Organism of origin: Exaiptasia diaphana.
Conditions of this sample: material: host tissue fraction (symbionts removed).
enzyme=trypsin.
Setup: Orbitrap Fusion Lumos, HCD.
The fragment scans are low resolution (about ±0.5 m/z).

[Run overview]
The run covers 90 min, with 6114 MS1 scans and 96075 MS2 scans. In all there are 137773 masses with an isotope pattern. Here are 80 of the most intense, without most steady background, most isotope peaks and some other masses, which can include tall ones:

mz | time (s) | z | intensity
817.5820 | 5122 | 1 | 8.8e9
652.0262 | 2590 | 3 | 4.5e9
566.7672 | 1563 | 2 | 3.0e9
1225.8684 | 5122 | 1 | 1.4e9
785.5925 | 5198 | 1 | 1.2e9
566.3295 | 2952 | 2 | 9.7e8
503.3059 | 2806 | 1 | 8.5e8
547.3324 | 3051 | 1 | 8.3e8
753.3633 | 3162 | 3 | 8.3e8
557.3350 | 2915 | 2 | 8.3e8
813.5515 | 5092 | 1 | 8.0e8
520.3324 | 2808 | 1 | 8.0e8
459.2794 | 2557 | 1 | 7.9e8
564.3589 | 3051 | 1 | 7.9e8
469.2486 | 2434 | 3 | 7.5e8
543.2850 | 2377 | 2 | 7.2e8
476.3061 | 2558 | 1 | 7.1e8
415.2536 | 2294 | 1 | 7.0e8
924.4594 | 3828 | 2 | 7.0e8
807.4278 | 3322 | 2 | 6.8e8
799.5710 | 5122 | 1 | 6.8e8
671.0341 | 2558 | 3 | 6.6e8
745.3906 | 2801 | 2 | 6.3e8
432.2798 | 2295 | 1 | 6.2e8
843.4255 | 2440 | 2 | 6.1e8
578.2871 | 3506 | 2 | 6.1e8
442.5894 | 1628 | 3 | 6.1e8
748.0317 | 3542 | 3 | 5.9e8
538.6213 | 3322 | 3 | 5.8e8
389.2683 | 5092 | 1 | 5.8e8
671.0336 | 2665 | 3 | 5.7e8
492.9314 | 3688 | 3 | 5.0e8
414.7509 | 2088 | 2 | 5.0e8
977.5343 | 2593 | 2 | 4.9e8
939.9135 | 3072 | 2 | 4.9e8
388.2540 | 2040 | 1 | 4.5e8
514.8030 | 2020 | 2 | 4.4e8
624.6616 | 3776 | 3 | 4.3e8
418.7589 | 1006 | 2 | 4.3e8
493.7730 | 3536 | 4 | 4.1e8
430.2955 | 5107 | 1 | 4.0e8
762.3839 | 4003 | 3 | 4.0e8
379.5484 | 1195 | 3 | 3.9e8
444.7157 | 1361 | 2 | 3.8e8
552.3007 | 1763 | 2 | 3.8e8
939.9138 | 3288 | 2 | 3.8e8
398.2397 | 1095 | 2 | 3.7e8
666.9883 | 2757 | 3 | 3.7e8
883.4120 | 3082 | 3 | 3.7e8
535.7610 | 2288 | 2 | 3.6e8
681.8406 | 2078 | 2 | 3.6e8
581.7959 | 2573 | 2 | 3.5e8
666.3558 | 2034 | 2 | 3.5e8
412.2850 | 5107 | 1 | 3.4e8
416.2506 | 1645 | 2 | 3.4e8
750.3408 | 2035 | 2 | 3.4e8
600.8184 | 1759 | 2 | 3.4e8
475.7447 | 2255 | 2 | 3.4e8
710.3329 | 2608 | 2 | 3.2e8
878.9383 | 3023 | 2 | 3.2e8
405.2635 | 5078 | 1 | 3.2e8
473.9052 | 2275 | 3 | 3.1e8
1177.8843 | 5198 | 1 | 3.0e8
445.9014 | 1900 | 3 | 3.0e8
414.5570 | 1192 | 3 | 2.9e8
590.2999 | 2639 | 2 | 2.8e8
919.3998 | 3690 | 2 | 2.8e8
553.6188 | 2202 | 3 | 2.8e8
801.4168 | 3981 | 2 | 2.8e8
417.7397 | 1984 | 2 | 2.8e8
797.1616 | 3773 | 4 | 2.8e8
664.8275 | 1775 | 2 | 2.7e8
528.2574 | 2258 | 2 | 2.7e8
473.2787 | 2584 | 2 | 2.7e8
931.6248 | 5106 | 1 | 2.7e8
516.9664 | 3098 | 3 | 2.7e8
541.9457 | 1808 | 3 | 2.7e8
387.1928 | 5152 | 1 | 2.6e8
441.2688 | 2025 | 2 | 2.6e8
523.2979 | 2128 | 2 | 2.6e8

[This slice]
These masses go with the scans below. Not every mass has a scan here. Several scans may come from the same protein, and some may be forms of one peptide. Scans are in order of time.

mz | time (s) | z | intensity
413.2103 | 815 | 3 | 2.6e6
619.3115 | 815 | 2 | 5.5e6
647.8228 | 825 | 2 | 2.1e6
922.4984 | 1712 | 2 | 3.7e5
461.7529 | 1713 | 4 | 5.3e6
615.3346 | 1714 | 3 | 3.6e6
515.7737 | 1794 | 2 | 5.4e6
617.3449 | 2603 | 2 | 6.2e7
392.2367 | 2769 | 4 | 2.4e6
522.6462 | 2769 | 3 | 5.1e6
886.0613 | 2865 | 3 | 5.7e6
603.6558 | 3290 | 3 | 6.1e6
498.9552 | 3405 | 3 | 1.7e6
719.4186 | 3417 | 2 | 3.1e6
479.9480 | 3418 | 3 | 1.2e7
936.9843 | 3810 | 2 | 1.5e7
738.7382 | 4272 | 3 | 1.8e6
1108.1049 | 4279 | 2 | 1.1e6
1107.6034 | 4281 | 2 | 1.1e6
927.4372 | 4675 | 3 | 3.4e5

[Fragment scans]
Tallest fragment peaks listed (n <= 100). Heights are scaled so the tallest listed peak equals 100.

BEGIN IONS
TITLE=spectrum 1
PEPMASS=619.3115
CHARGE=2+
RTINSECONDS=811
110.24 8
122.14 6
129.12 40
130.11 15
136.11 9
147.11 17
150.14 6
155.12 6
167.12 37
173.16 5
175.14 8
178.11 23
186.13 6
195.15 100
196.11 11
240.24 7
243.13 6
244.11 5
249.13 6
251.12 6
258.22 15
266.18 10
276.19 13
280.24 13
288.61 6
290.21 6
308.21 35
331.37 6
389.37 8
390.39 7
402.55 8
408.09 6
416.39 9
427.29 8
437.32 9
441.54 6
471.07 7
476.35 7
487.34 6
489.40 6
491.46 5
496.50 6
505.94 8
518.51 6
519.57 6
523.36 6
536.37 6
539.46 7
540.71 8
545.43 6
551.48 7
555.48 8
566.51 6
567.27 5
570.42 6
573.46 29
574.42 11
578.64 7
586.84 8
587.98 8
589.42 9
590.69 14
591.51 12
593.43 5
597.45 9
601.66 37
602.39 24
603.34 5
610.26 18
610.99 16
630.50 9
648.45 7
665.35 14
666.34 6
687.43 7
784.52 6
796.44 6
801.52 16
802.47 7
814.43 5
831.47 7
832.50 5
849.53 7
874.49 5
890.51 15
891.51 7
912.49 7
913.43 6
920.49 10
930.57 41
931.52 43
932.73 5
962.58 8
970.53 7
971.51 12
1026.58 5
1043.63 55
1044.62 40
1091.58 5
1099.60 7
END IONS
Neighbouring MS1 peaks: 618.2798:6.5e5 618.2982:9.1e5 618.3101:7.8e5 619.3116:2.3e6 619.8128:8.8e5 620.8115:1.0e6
Fragment matches:
- 110.24: H immonium
- 129.12: y(1)-H2O
- 147.11: y(1)
- 167.12: a(2)
- 178.11: b(2)-NH3
- 195.15: b(2)
- 258.22: y(2)-H2O
- 276.19: y(2)
- 280.24: a(3)
- 290.21: b(3)-H2O
- 308.21: b(3)
- 389.37: y(3)
- 437.32: b(4)
- 476.35: y(4)
- 523.36: a(5)
- 573.46: y(5)
- 574.42: y(5) iso1
- 610.26: parent-H2O++
- 665.35: b(6)
- 666.34: b(6) iso1
- 687.43: y(6)
- 784.52: y(7)-NH3
- 801.52: y(7)
- 802.47: y(7) iso1
- 831.47: b(8)-H2O
- 849.53: b(8)
- 912.49: y(8)-H2O
- 930.57: y(8)
- 962.58: b(9)
- 1026.58: y(9)-NH3
- 1043.63: y(9)
- 1044.62: y(9) iso1
- 1091.58: b(10)
Potential peptides: {"GHLENNPSLEK": "high"}
Protein: 60S acidic ribosomal protein P0 (A0A913WWW9)

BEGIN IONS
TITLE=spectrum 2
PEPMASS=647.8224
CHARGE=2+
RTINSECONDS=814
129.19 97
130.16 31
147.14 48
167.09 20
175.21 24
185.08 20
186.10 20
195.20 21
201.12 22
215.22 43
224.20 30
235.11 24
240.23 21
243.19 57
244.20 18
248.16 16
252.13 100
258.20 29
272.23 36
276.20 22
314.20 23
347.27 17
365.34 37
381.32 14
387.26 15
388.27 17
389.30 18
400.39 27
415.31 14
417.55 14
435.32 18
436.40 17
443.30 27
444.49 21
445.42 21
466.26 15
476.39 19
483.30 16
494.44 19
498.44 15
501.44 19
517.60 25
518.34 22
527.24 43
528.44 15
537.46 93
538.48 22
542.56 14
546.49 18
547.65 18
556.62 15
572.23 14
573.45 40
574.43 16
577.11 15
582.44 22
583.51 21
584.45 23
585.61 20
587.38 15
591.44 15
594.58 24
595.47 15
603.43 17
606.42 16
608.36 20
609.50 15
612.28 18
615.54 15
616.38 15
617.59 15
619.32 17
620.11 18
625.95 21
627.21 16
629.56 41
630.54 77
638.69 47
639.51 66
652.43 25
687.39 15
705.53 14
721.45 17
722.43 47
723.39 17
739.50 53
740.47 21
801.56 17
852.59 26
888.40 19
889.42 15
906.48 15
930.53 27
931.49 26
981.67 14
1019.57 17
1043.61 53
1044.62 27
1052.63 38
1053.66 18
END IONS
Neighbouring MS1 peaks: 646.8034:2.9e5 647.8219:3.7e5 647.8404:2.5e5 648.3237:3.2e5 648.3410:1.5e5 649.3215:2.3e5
Compared with scan 1, the neutral mass is about 57.02 Da heavier. The peaks in common include that scan's y(2), y(3), y(4), y(5), y(6), y(7), y(8) and y(9). Moved by the same mass: that scan's b(2) to 252.13, b(3) to 365.34, b(4) to 494.44, b(6) to 722.43, b(8) to 906.48.
Fragment matches:
- 129.19: y(1)-H2O
- 147.14: y(1)
- 224.20: a(2)
- 252.13: b(2)
- 258.20: y(2)-H2O
- 276.20: y(2)
- 347.27: b(3)-H2O
- 365.34: b(3)
- 389.30: y(3)
- 476.39: y(4)
- 494.44: b(4)
- 573.45: y(5)
- 574.43: y(5) iso1
- 608.36: b(5)
- 638.69: parent-H2O++
- 687.39: y(6)
- 722.43: b(6)
- 723.39: b(6) iso1
- 801.56: y(7)
- 906.48: b(8)
- 930.53: y(8)
- 1019.57: b(9)
- 1043.61: y(9)
- 1044.62: y(9) iso1
Potential peptides: {"GH[+57.0215]LENNPSLEK": "medium", "[+57.0215]-GHLENNPSLEK": "very low"}
Same sequence; the site is what is uncertain.
Protein: 60S acidic ribosomal protein P0 (A0A913WWW9), if the peptide is right

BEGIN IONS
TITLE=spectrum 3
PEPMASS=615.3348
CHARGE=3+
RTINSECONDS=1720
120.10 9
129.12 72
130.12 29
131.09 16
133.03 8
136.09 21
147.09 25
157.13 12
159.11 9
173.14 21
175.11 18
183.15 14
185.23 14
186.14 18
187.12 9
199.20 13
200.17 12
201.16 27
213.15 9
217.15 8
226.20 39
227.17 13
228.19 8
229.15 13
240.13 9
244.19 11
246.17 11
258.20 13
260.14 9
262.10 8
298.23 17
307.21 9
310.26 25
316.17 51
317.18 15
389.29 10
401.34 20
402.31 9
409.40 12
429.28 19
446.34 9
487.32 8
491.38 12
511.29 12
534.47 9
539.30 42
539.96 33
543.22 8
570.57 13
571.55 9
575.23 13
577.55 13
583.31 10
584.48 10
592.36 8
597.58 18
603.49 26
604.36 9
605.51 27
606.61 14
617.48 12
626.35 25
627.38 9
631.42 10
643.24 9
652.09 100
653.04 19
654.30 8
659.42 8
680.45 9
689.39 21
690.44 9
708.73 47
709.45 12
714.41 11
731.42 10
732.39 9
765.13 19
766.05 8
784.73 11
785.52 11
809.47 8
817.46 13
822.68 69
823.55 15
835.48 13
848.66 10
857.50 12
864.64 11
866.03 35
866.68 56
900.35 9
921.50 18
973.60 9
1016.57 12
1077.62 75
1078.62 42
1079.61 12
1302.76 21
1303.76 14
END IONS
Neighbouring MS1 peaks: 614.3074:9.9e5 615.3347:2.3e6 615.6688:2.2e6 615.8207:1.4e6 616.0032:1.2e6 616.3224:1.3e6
Fragment matches:
- 136.09: Y immonium
- 157.13: y(1)-H2O
- 173.14: a(2)
- 175.11: y(1)
- 183.15: b(2)-H2O
- 201.16: b(2)
- 229.15: y(2)-NH3
- 246.17: y(2)
- 298.23: b(3)-H2O
- 316.17: b(3)
- 401.34: a(4)
- 409.40: y(7)++
- 429.28: b(4) or y(4)-NH3
- 446.34: y(4)
- 539.30: y(9)++
- 575.23: y(5)
- 603.49: y(10)++
- 652.09: y(11)++
- 689.39: y(6)
- 690.44: y(6) iso1
- 708.73: y(12)++
- 765.13: y(13)++
- 817.46: y(7)
- 822.68: y(14)++
- 835.48: b(15)++
- 864.64: b(8)
- 866.03: y(15)++
- 1077.62: y(9)
- 1078.62: y(9) iso1
- 1302.76: y(11)
- 1303.76: y(11) iso1
Potential peptides: {"LSDILPKPYKNEEAAR": "high"}
Protein: Cytochrome c1, heme protein, mitochondrial (A0A913XGE4)

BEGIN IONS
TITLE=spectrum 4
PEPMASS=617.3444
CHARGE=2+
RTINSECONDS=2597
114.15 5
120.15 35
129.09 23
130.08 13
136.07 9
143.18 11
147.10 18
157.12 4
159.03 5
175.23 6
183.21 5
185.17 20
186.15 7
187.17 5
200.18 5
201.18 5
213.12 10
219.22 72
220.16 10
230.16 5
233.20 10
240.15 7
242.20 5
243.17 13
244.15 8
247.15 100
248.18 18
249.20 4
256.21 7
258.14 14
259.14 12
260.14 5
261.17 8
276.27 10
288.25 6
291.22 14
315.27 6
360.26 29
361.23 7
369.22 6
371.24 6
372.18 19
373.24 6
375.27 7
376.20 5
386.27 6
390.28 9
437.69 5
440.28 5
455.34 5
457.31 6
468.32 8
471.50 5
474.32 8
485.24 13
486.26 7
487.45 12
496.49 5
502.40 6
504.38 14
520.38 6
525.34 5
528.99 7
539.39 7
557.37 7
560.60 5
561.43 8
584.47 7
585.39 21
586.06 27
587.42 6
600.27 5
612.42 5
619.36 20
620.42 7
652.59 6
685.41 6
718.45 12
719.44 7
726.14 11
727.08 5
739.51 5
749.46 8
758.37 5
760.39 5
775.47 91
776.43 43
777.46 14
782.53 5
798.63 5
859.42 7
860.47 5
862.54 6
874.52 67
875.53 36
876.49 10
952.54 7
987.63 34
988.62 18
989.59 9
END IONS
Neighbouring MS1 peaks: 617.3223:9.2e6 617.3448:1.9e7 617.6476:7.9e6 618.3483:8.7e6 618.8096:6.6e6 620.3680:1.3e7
Fragment matches:
- 120.15: F immonium
- 129.09: y(1)-H2O
- 147.10: y(1)
- 219.22: a(2)
- 247.15: b(2)
- 291.22: y(3)
- 360.26: b(3)
- 361.23: b(3) iso1
- 372.18: y(4)-H2O
- 390.28: y(4)
- 504.38: y(5)
- 587.42: a(6)
- 619.36: y(6)
- 620.42: y(6) iso1
- 718.45: y(7)
- 719.44: y(7) iso1
- 758.37: y(8)-NH3
- 775.47: y(8)
- 776.43: y(8) iso1
- 874.52: y(9)
- 875.53: y(9) iso1
- 987.63: y(10)
- 988.62: y(10) iso1
Potential peptides: {"VFIVGVDNVGSK": "high"}
Protein: 60S acidic ribosomal protein P0 (A0A913WWW9)

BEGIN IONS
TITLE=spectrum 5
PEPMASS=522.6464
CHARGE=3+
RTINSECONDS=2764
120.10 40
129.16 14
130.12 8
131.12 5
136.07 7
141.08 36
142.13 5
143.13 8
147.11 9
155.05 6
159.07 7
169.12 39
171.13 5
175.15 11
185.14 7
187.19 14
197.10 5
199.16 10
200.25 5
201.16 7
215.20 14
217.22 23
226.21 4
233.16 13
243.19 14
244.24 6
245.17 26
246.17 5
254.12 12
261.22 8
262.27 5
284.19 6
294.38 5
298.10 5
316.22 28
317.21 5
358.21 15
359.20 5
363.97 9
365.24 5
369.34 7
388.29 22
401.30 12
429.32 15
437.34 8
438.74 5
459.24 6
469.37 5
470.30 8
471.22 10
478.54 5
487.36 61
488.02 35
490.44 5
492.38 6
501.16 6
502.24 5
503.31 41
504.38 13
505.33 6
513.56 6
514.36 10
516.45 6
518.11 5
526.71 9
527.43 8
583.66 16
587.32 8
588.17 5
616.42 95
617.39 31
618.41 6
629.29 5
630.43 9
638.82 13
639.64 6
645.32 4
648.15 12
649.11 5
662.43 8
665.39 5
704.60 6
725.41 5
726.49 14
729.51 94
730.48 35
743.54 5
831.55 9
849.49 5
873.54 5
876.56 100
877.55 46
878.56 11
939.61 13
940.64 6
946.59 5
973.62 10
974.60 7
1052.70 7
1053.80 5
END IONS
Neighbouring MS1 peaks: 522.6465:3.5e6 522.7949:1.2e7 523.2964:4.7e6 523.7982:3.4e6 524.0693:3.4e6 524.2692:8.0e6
Fragment matches:
- 141.08: b(2)-H2O
- 147.11: y(1)
- 159.07: b(2)
- 254.12: b(3)-H2O
- 388.29: y(3)
- 401.30: b(4)
- 514.36: b(5)
- 526.71: y(9)++
- 583.66: y(10)++
- 648.15: y(11)++
- 704.60: y(12)++
- 939.61: y(8)
- 940.64: y(8) iso1
- 1052.70: y(9)
- 1053.80: y(9) iso1
Potential peptides: {"GTIEILSDVHLIKK": "fairly high"}
Protein: 60S acidic ribosomal protein P0 (A0A913WWW9)

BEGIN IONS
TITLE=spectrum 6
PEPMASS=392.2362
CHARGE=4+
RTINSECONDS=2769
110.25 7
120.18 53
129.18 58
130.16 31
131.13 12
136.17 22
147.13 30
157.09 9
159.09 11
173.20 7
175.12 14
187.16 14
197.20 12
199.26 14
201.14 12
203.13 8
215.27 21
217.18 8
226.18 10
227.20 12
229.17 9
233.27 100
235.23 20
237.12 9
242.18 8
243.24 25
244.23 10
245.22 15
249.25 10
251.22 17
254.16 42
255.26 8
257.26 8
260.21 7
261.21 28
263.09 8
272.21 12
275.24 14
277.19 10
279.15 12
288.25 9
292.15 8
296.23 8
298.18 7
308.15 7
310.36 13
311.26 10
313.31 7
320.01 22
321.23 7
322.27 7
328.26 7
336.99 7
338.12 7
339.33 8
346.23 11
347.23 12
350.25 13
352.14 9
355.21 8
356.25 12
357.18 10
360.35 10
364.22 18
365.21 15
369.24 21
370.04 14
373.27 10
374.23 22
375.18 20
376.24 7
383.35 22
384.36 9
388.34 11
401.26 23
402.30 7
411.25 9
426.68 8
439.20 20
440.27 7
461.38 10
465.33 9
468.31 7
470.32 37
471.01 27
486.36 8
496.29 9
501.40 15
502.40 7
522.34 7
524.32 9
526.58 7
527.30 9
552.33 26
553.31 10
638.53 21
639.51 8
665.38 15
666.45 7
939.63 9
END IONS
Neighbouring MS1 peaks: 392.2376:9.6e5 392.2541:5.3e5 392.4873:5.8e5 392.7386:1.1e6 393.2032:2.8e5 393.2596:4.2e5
The same neutral mass as scan 5, at another charge and at about the same time. Recurring here: scan 5's b(2), b(4), y(1), y(3) and y(8).
Fragment matches:
- 110.25: H immonium
- 129.18: y(1)-H2O
- 147.13: y(1)
- 159.09: b(2)
- 254.16: b(3)-H2O
- 257.26: y(2)-H2O
- 272.21: b(3)
- 275.24: y(2)
- 388.34: y(3)
- 401.26: b(4)
- 402.30: b(4) iso1
- 470.32: y(8)++ or y(12)+++
- 486.36: a(5)
- 496.29: b(5)-H2O
- 501.40: y(4)
- 638.53: y(5)
- 639.51: y(5) iso1
- 939.63: y(8)
Potential peptides: {"GTIEILSDVHLIKK": "high"}
Protein: 60S acidic ribosomal protein P0 (A0A913WWW9)

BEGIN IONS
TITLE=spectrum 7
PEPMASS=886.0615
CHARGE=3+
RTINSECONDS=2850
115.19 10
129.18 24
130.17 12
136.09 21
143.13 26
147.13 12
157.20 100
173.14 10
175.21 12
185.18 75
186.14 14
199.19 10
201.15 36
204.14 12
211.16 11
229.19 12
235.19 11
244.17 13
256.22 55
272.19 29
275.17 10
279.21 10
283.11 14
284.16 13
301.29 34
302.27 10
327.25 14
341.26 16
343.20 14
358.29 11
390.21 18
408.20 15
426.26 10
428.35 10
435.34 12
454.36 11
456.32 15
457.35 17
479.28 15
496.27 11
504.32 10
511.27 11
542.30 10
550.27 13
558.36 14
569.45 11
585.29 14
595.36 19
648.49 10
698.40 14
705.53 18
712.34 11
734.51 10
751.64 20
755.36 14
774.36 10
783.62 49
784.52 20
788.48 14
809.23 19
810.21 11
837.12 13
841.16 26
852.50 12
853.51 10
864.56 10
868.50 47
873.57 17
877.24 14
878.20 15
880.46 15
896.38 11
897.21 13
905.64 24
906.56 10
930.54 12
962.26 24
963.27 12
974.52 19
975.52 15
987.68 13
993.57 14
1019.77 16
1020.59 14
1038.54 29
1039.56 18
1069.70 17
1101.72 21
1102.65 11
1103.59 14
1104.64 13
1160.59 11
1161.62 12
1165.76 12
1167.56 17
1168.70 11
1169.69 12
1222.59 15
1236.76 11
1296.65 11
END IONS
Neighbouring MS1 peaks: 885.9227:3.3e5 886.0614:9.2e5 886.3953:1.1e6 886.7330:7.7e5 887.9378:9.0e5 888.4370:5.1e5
Fragment matches:
- 129.18: y(1)-H2O
- 136.09: Y immonium
- 147.13: y(1)
- 157.20: a(2)
- 185.18: b(2)
- 204.14: y(2)
- 256.22: b(3)
- 301.29: y(3)
- 327.25: b(4)
- 456.32: b(5)
- 457.35: y(4)
- 558.36: y(5)
- 705.53: y(6)
- 783.62: y(14)++
- 841.16: y(15)++
- 852.50: y(7)
- 880.46: parent-H2O+++
- 905.64: y(16)++
- 962.26: y(17)++
- 1019.77: y(18)++
- 1038.54: y(9)
- 1039.56: y(9) iso1
- 1165.76: y(20)++
- 1167.56: y(10)
- 1168.70: y(10) iso1
- 1236.76: y(22)++
- 1296.65: y(11)
Potential peptides: {"AIAAEYDIEDGPDEEGEM[+15.9949]FTRPGK": "high"}
Protein: Cytochrome c1, heme protein, mitochondrial (A0A913XGE4)

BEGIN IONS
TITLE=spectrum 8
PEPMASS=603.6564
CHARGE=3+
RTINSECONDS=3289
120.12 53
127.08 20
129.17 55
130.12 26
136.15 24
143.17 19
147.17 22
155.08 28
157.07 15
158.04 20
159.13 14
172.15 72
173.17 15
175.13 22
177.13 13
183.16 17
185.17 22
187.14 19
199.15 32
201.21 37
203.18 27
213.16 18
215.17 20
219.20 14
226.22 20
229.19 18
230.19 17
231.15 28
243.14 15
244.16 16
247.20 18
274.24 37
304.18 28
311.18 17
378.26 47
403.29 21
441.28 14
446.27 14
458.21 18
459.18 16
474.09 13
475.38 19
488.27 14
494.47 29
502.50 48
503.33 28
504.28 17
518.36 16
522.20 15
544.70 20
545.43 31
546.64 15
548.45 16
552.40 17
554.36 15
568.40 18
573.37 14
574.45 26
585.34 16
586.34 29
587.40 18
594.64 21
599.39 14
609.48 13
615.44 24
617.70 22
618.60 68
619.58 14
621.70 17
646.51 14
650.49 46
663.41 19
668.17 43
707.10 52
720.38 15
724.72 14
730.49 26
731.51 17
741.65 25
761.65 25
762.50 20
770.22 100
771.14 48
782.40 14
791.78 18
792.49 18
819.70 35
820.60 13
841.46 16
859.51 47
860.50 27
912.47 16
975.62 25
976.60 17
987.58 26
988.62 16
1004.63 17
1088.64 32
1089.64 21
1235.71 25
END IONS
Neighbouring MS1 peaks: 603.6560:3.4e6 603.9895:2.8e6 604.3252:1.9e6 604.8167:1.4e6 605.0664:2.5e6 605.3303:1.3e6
Fragment matches:
- 120.12: F immonium
- 155.08: b(2)-NH3
- 172.15: b(2)
- 175.13: y(1)
- 274.24: y(2)
- 311.18: b(4)-NH3
- 403.29: y(3)
- 458.21: b(5)-NH3
- 475.38: b(5)
- 494.47: y(8)++
- 502.50: y(4)
- 615.44: y(5)
- 618.60: y(10)++
- 668.17: y(11)++
- 730.49: y(6)
- 741.65: y(12)++
- 770.22: y(13)++
- 819.70: y(14)++
- 841.46: y(7)-H2O
- 859.51: y(7)
- 860.50: y(7) iso1
- 987.58: y(8)
- 988.62: y(8) iso1
- 1088.64: y(9)
- 1089.64: y(9) iso1
- 1235.71: y(10)
Potential peptides: {"GNVGFVFTKEDLVEVR": "high"}
Protein: 60S acidic ribosomal protein P0 (A0A913WWW9)

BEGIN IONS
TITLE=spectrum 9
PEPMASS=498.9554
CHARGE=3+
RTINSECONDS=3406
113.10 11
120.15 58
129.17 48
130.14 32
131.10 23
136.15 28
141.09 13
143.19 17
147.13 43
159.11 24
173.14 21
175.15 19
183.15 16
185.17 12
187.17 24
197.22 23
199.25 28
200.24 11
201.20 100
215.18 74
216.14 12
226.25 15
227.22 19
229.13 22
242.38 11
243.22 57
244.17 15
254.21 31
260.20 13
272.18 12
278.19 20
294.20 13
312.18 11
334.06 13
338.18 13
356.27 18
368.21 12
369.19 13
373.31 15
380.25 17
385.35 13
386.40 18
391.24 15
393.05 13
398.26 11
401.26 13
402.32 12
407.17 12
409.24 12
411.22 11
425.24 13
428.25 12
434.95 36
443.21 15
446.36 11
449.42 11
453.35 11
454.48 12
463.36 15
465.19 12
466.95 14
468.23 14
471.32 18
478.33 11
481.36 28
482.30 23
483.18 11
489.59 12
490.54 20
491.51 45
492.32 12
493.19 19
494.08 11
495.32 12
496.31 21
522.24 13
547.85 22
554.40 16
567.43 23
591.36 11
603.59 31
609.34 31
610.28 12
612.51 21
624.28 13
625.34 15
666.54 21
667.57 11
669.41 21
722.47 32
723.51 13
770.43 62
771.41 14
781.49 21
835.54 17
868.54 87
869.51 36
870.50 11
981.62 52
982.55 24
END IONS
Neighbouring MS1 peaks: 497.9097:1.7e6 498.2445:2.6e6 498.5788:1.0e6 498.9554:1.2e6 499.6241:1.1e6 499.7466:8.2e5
Against scan 6, the neutral mass is about 71.07 Da lighter. Recurring here: that scan's b(2), b(3), b(4) and y(1). Shifted by that mass: that scan's y(5) to 567.43 (y(4) here), y(8) to 868.54 (y(7) here).
Fragment matches:
- 129.17: y(1)-H2O
- 141.09: b(2)-H2O
- 147.13: y(1)
- 159.11: b(2)
- 254.21: b(3)-H2O
- 260.20: y(2)
- 272.18: b(3)
- 373.31: y(3)
- 391.24: y(6)++
- 401.26: b(4)
- 434.95: y(7)++
- 491.51: y(8)++
- 493.19: parent-H2O+++
- 496.31: b(5)-H2O
- 547.85: y(9)++
- 567.43: y(4)
- 609.34: b(11)-H2O++ or b(6)-H2O
- 612.51: y(10)++
- 666.54: y(5)
- 667.57: y(5) iso1
- 781.49: y(6)
- 868.54: y(7)
- 869.51: y(7) iso1
- 981.62: y(8)
- 982.55: y(8) iso1
Potential peptides: {"GTIEILSDVH[+57.0215]LIK": "medium", "GTIEILSD[+57.0215]VHLIK": "very low"}
Same sequence; the site is what is uncertain.
Protein: 60S acidic ribosomal protein P0 (A0A913WWW9)

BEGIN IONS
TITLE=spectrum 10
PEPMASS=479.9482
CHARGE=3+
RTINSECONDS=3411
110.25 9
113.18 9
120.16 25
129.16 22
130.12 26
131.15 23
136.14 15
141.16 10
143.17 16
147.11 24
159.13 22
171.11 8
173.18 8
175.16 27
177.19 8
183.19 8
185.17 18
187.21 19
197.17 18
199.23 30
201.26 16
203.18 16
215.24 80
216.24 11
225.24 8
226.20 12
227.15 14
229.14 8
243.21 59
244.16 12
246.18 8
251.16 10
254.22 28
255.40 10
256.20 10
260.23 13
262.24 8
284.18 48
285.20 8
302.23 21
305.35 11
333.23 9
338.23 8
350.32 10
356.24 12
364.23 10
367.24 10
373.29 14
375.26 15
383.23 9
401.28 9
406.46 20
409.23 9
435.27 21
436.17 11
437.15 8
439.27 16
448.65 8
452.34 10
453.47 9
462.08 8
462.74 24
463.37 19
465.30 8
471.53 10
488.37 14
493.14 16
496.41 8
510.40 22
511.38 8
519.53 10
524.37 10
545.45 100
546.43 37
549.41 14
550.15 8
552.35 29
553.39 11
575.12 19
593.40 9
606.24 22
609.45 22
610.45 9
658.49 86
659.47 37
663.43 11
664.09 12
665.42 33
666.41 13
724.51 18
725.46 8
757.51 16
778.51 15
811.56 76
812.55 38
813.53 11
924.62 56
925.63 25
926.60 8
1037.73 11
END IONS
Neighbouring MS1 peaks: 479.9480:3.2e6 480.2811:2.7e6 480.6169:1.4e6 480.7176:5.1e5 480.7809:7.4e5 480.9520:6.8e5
Against scan 6, this peptide measures about 128.09 Da lighter. Shared peaks include that scan's b(2), b(4) and y(1). Moved by the same mass: scan 6's y(3) to 260.23 (y(2) here), y(4) to 373.29 (y(3) here), y(5) to 510.40 (y(4) here), y(8) to 811.56 (y(7) here).
Fragment matches:
- 110.25: H immonium
- 129.16: y(1)-H2O
- 130.12: y(1)-NH3
- 141.16: b(2)-H2O
- 147.11: y(1)
- 159.13: b(2)
- 243.21: y(2)-NH3
- 254.22: b(3)-H2O
- 260.23: y(2)
- 305.35: y(5)++ or b(6)-H2O++
- 373.29: y(3)
- 383.23: b(4)-H2O
- 401.28: b(4)
- 406.46: y(7)++ or b(8)-H2O++
- 462.74: y(8)++
- 510.40: y(4)
- 511.38: y(4) iso1
- 519.53: y(9)++
- 609.45: y(5)
- 610.45: y(5) iso1
- 724.51: y(6)
- 725.46: y(6) iso1
- 811.56: y(7)
- 812.55: y(7) iso1
- 924.62: y(8)
- 925.63: y(8) iso1
- 1037.73: y(9)
Potential peptides: {"GTIEILSDVHLIK": "high"}
Protein: 60S acidic ribosomal protein P0 (A0A913WWW9)

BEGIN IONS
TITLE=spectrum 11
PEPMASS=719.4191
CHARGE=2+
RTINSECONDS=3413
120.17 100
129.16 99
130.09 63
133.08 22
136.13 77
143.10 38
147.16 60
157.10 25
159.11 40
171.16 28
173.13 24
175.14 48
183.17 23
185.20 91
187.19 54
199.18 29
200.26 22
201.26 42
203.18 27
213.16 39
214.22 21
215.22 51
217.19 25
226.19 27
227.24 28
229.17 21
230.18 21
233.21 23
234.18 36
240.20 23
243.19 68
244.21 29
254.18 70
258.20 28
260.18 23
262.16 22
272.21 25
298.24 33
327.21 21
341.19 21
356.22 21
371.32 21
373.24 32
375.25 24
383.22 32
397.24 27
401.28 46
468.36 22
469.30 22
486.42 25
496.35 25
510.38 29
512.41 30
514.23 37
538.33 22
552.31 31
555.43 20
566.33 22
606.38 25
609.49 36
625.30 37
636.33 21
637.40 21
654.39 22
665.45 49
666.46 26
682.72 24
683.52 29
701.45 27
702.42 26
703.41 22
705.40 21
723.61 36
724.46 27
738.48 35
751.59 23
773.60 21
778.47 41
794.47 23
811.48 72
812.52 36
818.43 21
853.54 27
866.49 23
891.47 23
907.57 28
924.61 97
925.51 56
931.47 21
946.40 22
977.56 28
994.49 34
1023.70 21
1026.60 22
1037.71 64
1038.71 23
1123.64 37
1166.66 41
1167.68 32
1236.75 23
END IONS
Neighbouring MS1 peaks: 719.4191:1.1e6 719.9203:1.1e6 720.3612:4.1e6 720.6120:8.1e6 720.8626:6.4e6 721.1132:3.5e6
Same neutral mass as scan 10, at another charge and at about the same time. Shared peaks include that scan's y(2), y(3), y(4), y(5), y(6), y(7), y(8) and y(9).
Fragment matches:
- 129.16: y(1)-H2O
- 147.16: y(1)
- 159.11: b(2)
- 254.18: b(3)-H2O
- 260.18: y(2)
- 272.21: b(3)
- 373.24: y(3)
- 383.22: b(4)-H2O
- 401.28: b(4)
- 486.42: a(5)
- 496.35: b(5)-H2O
- 510.38: y(4)
- 514.23: b(5)
- 609.49: y(5)
- 724.46: y(6)
- 794.47: y(7)-NH3
- 811.48: y(7)
- 812.52: y(7) iso1
- 907.57: y(8)-NH3
- 924.61: y(8)
- 925.51: y(8) iso1
- 1037.71: y(9)
- 1038.71: y(9) iso1
- 1166.66: y(10)
- 1167.68: y(10) iso1
Potential peptides: {"GTIEILSDVHLIK": "high"}
Protein: 60S acidic ribosomal protein P0 (A0A913WWW9)

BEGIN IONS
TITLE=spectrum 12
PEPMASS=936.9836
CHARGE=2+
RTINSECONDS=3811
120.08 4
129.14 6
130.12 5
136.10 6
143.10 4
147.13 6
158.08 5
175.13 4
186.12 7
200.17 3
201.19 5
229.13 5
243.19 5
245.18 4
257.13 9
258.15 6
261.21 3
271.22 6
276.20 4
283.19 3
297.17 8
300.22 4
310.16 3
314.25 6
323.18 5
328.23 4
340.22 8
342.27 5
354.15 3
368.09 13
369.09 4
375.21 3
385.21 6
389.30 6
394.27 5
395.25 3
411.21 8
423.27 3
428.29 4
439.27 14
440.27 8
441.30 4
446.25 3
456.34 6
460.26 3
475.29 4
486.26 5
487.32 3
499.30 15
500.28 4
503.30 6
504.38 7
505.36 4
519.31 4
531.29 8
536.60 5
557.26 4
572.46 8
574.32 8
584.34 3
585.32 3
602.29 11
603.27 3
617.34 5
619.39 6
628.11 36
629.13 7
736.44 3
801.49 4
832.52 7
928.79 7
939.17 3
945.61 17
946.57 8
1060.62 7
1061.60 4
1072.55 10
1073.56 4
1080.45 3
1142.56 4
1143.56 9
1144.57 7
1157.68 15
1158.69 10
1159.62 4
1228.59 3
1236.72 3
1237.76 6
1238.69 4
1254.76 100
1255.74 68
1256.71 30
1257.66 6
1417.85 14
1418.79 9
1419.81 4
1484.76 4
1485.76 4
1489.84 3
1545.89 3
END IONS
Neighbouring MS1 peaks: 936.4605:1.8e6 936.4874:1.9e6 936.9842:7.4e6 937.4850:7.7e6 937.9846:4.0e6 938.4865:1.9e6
Fragment matches:
- 136.10: Y immonium
- 143.10: b(2)
- 175.13: y(1)
- 257.13: b(3)
- 300.22: a(4)
- 310.16: b(4)-H2O
- 328.23: b(4)
- 342.27: y(3)-NH3
- 368.09: b(5)-NH3
- 369.09: b(5)-NH3 iso1
- 385.21: b(5)
- 428.29: a(6)
- 439.27: b(6)-NH3
- 456.34: b(6)
- 519.31: y(4)
- 531.29: y(9)++
- 602.29: b(7)-NH3
- 603.27: b(7)-NH3 iso1
- 619.39: b(7)
- 628.11: y(11)++
- 832.52: y(7)
- 945.61: y(8)
- 946.57: y(8) iso1
- 1060.62: y(9)
- 1061.60: y(9) iso1
- 1157.68: y(10)
- 1158.69: y(10) iso1
- 1236.72: y(11)-H2O
- 1237.76: y(11)-NH3
- 1238.69: y(11)-NH3 iso1
- 1254.76: y(11)
- 1255.74: y(11) iso1
- 1417.85: y(12)
- 1418.79: y(12) iso1
- 1545.89: y(14)
Potential peptides: {"AANAGAYPPDLSLIC[+57.0215]LAR": "high"}
Protein: Cytochrome c1, heme protein, mitochondrial (A0A913XGE4)

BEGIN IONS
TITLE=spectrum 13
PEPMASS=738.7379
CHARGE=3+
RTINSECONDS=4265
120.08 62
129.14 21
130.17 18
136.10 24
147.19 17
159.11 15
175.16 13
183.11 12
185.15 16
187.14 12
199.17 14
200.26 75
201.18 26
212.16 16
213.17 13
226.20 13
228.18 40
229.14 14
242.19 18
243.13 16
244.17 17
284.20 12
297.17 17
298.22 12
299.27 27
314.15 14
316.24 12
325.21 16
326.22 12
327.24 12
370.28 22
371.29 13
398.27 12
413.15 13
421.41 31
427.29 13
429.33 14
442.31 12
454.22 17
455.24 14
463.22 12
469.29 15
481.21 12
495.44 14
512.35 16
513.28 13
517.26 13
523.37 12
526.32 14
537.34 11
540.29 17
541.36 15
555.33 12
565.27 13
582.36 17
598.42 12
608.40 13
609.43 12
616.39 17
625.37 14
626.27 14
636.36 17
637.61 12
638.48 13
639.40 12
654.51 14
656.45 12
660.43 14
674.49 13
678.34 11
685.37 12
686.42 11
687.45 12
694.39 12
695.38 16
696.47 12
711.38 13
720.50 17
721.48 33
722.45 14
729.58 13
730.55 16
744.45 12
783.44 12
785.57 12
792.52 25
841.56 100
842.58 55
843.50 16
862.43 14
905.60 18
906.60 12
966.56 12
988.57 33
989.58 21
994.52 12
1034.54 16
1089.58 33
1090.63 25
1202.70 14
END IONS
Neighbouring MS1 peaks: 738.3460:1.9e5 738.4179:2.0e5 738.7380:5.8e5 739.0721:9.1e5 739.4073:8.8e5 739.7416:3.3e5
Fragment matches:
- 120.08: F immonium
- 129.14: y(1)-H2O
- 147.19: y(1)
- 200.26: a(2)
- 228.18: b(2)
- 242.19: y(2)-H2O
- 299.27: b(3)
- 370.28: b(4)
- 421.41: y(7)++
- 469.29: b(5)
- 512.35: a(6)
- 517.26: y(4)
- 523.37: b(6)-NH3
- 540.29: b(6)
- 598.42: y(5)-H2O
- 616.39: y(5)
- 636.36: b(7)-NH3
- 687.45: b(13)++
- 744.45: y(6)
- 841.56: y(7)
- 842.58: y(7) iso1
- 988.57: y(8)
- 989.58: y(8) iso1
- 994.52: b(10)-H2O or y(18)++
- 1034.54: b(19)++
- 1089.58: y(9)
- 1090.63: y(9) iso1
- 1202.70: y(10)
Potential peptides: {"NIAAVALETEITFPQVEQLK": "high"}
Protein: 60S acidic ribosomal protein P0 (A0A913WWW9)

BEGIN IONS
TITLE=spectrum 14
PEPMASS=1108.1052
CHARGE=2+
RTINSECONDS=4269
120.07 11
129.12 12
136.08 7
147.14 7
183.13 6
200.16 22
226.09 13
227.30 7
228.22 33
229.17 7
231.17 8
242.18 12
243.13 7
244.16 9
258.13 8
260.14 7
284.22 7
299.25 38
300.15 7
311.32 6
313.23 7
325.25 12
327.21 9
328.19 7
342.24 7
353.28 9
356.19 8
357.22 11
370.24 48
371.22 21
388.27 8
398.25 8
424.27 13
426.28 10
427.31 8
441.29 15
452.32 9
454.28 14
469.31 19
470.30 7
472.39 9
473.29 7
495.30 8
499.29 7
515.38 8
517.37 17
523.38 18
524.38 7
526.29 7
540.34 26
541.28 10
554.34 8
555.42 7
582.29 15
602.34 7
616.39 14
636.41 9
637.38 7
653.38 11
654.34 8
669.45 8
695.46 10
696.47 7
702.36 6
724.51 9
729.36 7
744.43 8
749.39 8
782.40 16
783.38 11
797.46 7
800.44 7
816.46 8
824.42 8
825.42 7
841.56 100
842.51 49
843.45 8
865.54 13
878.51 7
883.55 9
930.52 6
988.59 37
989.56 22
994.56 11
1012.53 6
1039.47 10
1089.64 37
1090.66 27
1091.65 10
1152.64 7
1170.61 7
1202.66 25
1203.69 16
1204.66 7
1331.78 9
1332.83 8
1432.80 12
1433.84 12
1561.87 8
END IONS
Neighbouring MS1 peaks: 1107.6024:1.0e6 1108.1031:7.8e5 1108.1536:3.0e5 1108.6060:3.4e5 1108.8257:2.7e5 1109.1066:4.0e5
Fragment matches:
- 120.07: F immonium
- 129.12: y(1)-H2O
- 147.14: y(1)
- 200.16: a(2)
- 228.22: b(2)
- 242.18: y(2)-H2O
- 260.14: y(2)
- 299.25: b(3)
- 342.24: a(4)
- 353.28: b(4)-NH3
- 370.24: b(4)
- 388.27: y(3)
- 441.29: a(5)
- 452.32: b(5)-NH3
- 469.31: b(5)
- 470.30: b(5) iso1
- 499.29: y(4)-H2O
- 517.37: y(4)
- 523.38: b(6)-NH3
- 524.38: b(6)-NH3 iso1
- 540.34: b(6)
- 541.28: b(6) iso1
- 616.39: y(5)
- 636.41: b(7)-NH3
- 653.38: b(7)
- 744.43: y(6)
- 782.40: b(8)
- 824.42: y(7)-NH3
- 841.56: y(7)
- 842.51: y(7) iso1
- 865.54: b(9)-H2O
- 883.55: b(9)
- 988.59: y(8)
- 989.56: y(8) iso1
- 994.56: b(10)-H2O
- 1012.53: b(10)
- 1089.64: y(9)
- 1090.66: y(9) iso1
- 1202.66: y(10)
- 1203.69: y(10) iso1
- 1331.78: y(11)
- 1332.83: y(11) iso1
- 1432.80: y(12)
- 1433.84: y(12) iso1
- 1561.87: y(13)
Potential peptides: {"NIAAVALETEITFPQVEQLK via the M+1 peak": "high"}
Protein: 60S acidic ribosomal protein P0 (A0A913WWW9)

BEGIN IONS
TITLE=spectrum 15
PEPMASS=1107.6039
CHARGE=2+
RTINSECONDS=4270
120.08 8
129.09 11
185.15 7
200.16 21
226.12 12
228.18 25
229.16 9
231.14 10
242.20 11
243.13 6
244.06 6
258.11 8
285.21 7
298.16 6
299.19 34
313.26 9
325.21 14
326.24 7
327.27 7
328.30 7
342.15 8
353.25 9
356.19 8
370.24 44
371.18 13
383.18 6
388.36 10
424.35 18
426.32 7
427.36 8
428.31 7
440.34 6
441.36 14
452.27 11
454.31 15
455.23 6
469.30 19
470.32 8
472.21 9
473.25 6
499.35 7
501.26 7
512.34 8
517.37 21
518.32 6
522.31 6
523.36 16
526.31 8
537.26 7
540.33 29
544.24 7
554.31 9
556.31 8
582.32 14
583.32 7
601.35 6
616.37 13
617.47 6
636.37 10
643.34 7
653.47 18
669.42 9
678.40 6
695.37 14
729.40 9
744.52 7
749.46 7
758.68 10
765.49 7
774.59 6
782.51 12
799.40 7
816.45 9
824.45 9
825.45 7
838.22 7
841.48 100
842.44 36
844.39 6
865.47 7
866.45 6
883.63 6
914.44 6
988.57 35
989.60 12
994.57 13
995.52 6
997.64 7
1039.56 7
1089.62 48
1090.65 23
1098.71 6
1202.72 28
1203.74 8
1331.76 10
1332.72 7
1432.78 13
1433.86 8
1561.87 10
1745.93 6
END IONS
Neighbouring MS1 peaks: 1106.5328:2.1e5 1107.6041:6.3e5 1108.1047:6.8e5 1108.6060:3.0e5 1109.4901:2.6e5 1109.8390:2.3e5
Same neutral mass as scan 13, in a different charge state and at about the same time. Recurring here: that scan's b(6), y(4), y(5), y(6), y(7), y(8), y(9) and y(10).
Fragment matches:
- 120.08: F immonium
- 129.09: y(1)-H2O
- 200.16: a(2)
- 228.18: b(2)
- 242.20: y(2)-H2O
- 299.19: b(3)
- 342.15: a(4)
- 353.25: b(4)-NH3
- 370.24: b(4)
- 371.18: b(4) iso1
- 388.36: y(3)
- 441.36: a(5)
- 452.27: b(5)-NH3
- 469.30: b(5)
- 499.35: y(4)-H2O
- 512.34: a(6)
- 517.37: y(4)
- 518.32: y(4) iso1
- 522.31: b(6)-H2O
- 523.36: b(6)-NH3
- 540.33: b(6)
- 616.37: y(5)
- 617.47: y(5) iso1
- 636.37: b(7)-NH3
- 653.47: b(7)
- 744.52: y(6)
- 765.49: b(8)-NH3
- 782.51: b(8)
- 824.45: y(7)-NH3
- 838.22: y(14)++
- 841.48: y(7)
- 842.44: y(7) iso1
- 865.47: b(9)-H2O
- 883.63: b(9)
- 988.57: y(8)
- 989.60: y(8) iso1
- 994.57: b(10)-H2O
- 1089.62: y(9)
- 1090.65: y(9) iso1
- 1098.71: parent-H2O++
- 1202.72: y(10)
- 1203.74: y(10) iso1
- 1331.76: y(11)
- 1332.72: y(11) iso1
- 1432.78: y(12)
- 1433.86: y(12) iso1
- 1561.87: y(13)
- 1745.93: y(15)
Potential peptides: {"NIAAVALETEITFPQVEQLK": "high"}
Protein: 60S acidic ribosomal protein P0 (A0A913WWW9)

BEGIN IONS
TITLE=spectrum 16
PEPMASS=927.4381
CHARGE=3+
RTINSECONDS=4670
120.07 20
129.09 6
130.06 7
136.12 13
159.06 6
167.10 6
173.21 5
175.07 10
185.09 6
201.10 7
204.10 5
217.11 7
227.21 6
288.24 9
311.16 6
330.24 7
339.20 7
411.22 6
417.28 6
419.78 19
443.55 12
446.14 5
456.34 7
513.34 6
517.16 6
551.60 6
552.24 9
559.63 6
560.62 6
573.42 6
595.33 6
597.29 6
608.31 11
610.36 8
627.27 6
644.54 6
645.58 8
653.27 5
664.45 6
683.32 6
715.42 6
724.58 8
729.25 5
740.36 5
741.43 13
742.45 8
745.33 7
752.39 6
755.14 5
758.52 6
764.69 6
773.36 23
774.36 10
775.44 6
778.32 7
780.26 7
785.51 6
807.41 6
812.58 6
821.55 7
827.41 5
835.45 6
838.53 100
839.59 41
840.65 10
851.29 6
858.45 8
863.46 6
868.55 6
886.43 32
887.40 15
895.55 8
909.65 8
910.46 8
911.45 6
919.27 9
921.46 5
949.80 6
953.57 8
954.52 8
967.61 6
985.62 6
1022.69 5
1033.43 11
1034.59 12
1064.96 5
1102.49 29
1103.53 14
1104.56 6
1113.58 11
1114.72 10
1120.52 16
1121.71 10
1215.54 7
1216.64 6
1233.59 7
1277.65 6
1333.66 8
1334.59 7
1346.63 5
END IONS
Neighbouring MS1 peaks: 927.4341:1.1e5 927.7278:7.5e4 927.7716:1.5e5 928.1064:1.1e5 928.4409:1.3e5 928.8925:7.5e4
Fragment matches:
- 120.07: F immonium
- 136.12: Y immonium
- 167.10: a(1)
- 175.07: y(1)
- 288.24: y(2)
- 417.28: y(3)
- 419.78: y(8)++
- 573.42: y(5)
- 610.36: b(5)
- 644.54: y(6)
- 724.58: b(12)++
- 741.43: y(7)
- 773.36: b(6)
- 838.53: y(8)
- 839.59: y(8) iso1
- 886.43: b(7)
- 887.40: b(7) iso1
- 953.57: y(9)
- 1033.43: b(8)
- 1102.49: b(9)-H2O
- 1103.53: b(9)-H2O iso1
- 1113.58: y(10)
- 1114.72: y(10) iso1
- 1120.52: b(9)
- 1121.71: b(9) iso1
- 1215.54: b(10)-H2O
- 1233.59: b(10)
- 1333.66: y(12)
- 1334.59: y(12) iso1
- 1346.63: b(11)
Potential peptides: {"H[+57.0215]GNEDYIFSILTGYC[+57.0215]DPPAGVELR": "low", "[+57.0215]-HGNEDYIFSILTGYC[+57.0215]DPPAGVELR": "very low", "HGNE[+57.0215]DYIFSILTGYC[+57.0215]DPPAGVELR": "very low", "HGNED[+57.0215]YIFSILTGYC[+57.0215]DPPAGVELR": "very low"}
Same sequence; the site is what is uncertain.
Protein: Cytochrome c1, heme protein, mitochondrial (A0A913XGE4), if the peptide is right

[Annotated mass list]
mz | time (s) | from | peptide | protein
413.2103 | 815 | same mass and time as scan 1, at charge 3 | GHLENNPSLEK | 60S acidic ribosomal protein P0 (A0A913WWW9)
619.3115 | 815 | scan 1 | GHLENNPSLEK | 60S acidic ribosomal protein P0 (A0A913WWW9)
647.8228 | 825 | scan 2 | GH[+57.0215]LENNPSLEK (uncertain) | 60S acidic ribosomal protein P0 (A0A913WWW9), if the peptide is right
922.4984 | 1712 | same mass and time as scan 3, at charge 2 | LSDILPKPYKNEEAAR | Cytochrome c1, heme protein, mitochondrial (A0A913XGE4)
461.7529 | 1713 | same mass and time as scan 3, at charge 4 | LSDILPKPYKNEEAAR | Cytochrome c1, heme protein, mitochondrial (A0A913XGE4)
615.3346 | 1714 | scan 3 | LSDILPKPYKNEEAAR | Cytochrome c1, heme protein, mitochondrial (A0A913XGE4)
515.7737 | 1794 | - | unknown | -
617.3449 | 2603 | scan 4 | VFIVGVDNVGSK | 60S acidic ribosomal protein P0 (A0A913WWW9)
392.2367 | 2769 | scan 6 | GTIEILSDVHLIKK | 60S acidic ribosomal protein P0 (A0A913WWW9)
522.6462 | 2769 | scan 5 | GTIEILSDVHLIKK | 60S acidic ribosomal protein P0 (A0A913WWW9)
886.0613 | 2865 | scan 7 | AIAAEYDIEDGPDEEGEM[+15.9949]FTRPGK | Cytochrome c1, heme protein, mitochondrial (A0A913XGE4)
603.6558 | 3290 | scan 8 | GNVGFVFTKEDLVEVR | 60S acidic ribosomal protein P0 (A0A913WWW9)
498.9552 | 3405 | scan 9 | GTIEILSDVH[+57.0215]LIK (site uncertain) | 60S acidic ribosomal protein P0 (A0A913WWW9)
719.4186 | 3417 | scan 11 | GTIEILSDVHLIK | 60S acidic ribosomal protein P0 (A0A913WWW9)
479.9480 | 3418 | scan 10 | GTIEILSDVHLIK | 60S acidic ribosomal protein P0 (A0A913WWW9)
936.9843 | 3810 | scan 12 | AANAGAYPPDLSLIC[+57.0215]LAR | Cytochrome c1, heme protein, mitochondrial (A0A913XGE4)
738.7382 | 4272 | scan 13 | NIAAVALETEITFPQVEQLK | 60S acidic ribosomal protein P0 (A0A913WWW9)
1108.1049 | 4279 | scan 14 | NIAAVALETEITFPQVEQLK via the M+1 peak | 60S acidic ribosomal protein P0 (A0A913WWW9)
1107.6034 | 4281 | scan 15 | NIAAVALETEITFPQVEQLK | 60S acidic ribosomal protein P0 (A0A913WWW9)
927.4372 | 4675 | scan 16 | H[+57.0215]GNEDYIFSILTGYC[+57.0215]DPPAGVELR (only a guess) | Cytochrome c1, heme protein, mitochondrial (A0A913XGE4), if the peptide is right

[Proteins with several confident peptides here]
- Scans 1, 4, 5, 6, 8, 9, 10, 11, 13, 14 and 15: 6 peptides of 60S acidic ribosomal protein P0 (A0A913WWW9). These scans cover residues 27-38, 67-77, 84-99, 150-163 and 247-266 of its 313 residues. Scan 2 may belong here too.
- Scans 3, 7 and 12: 3 peptides of Cytochrome c1, heme protein, mitochondrial (A0A913XGE4). These scans cover residues 126-183 of its 306 residues. Scan 16 may belong here too.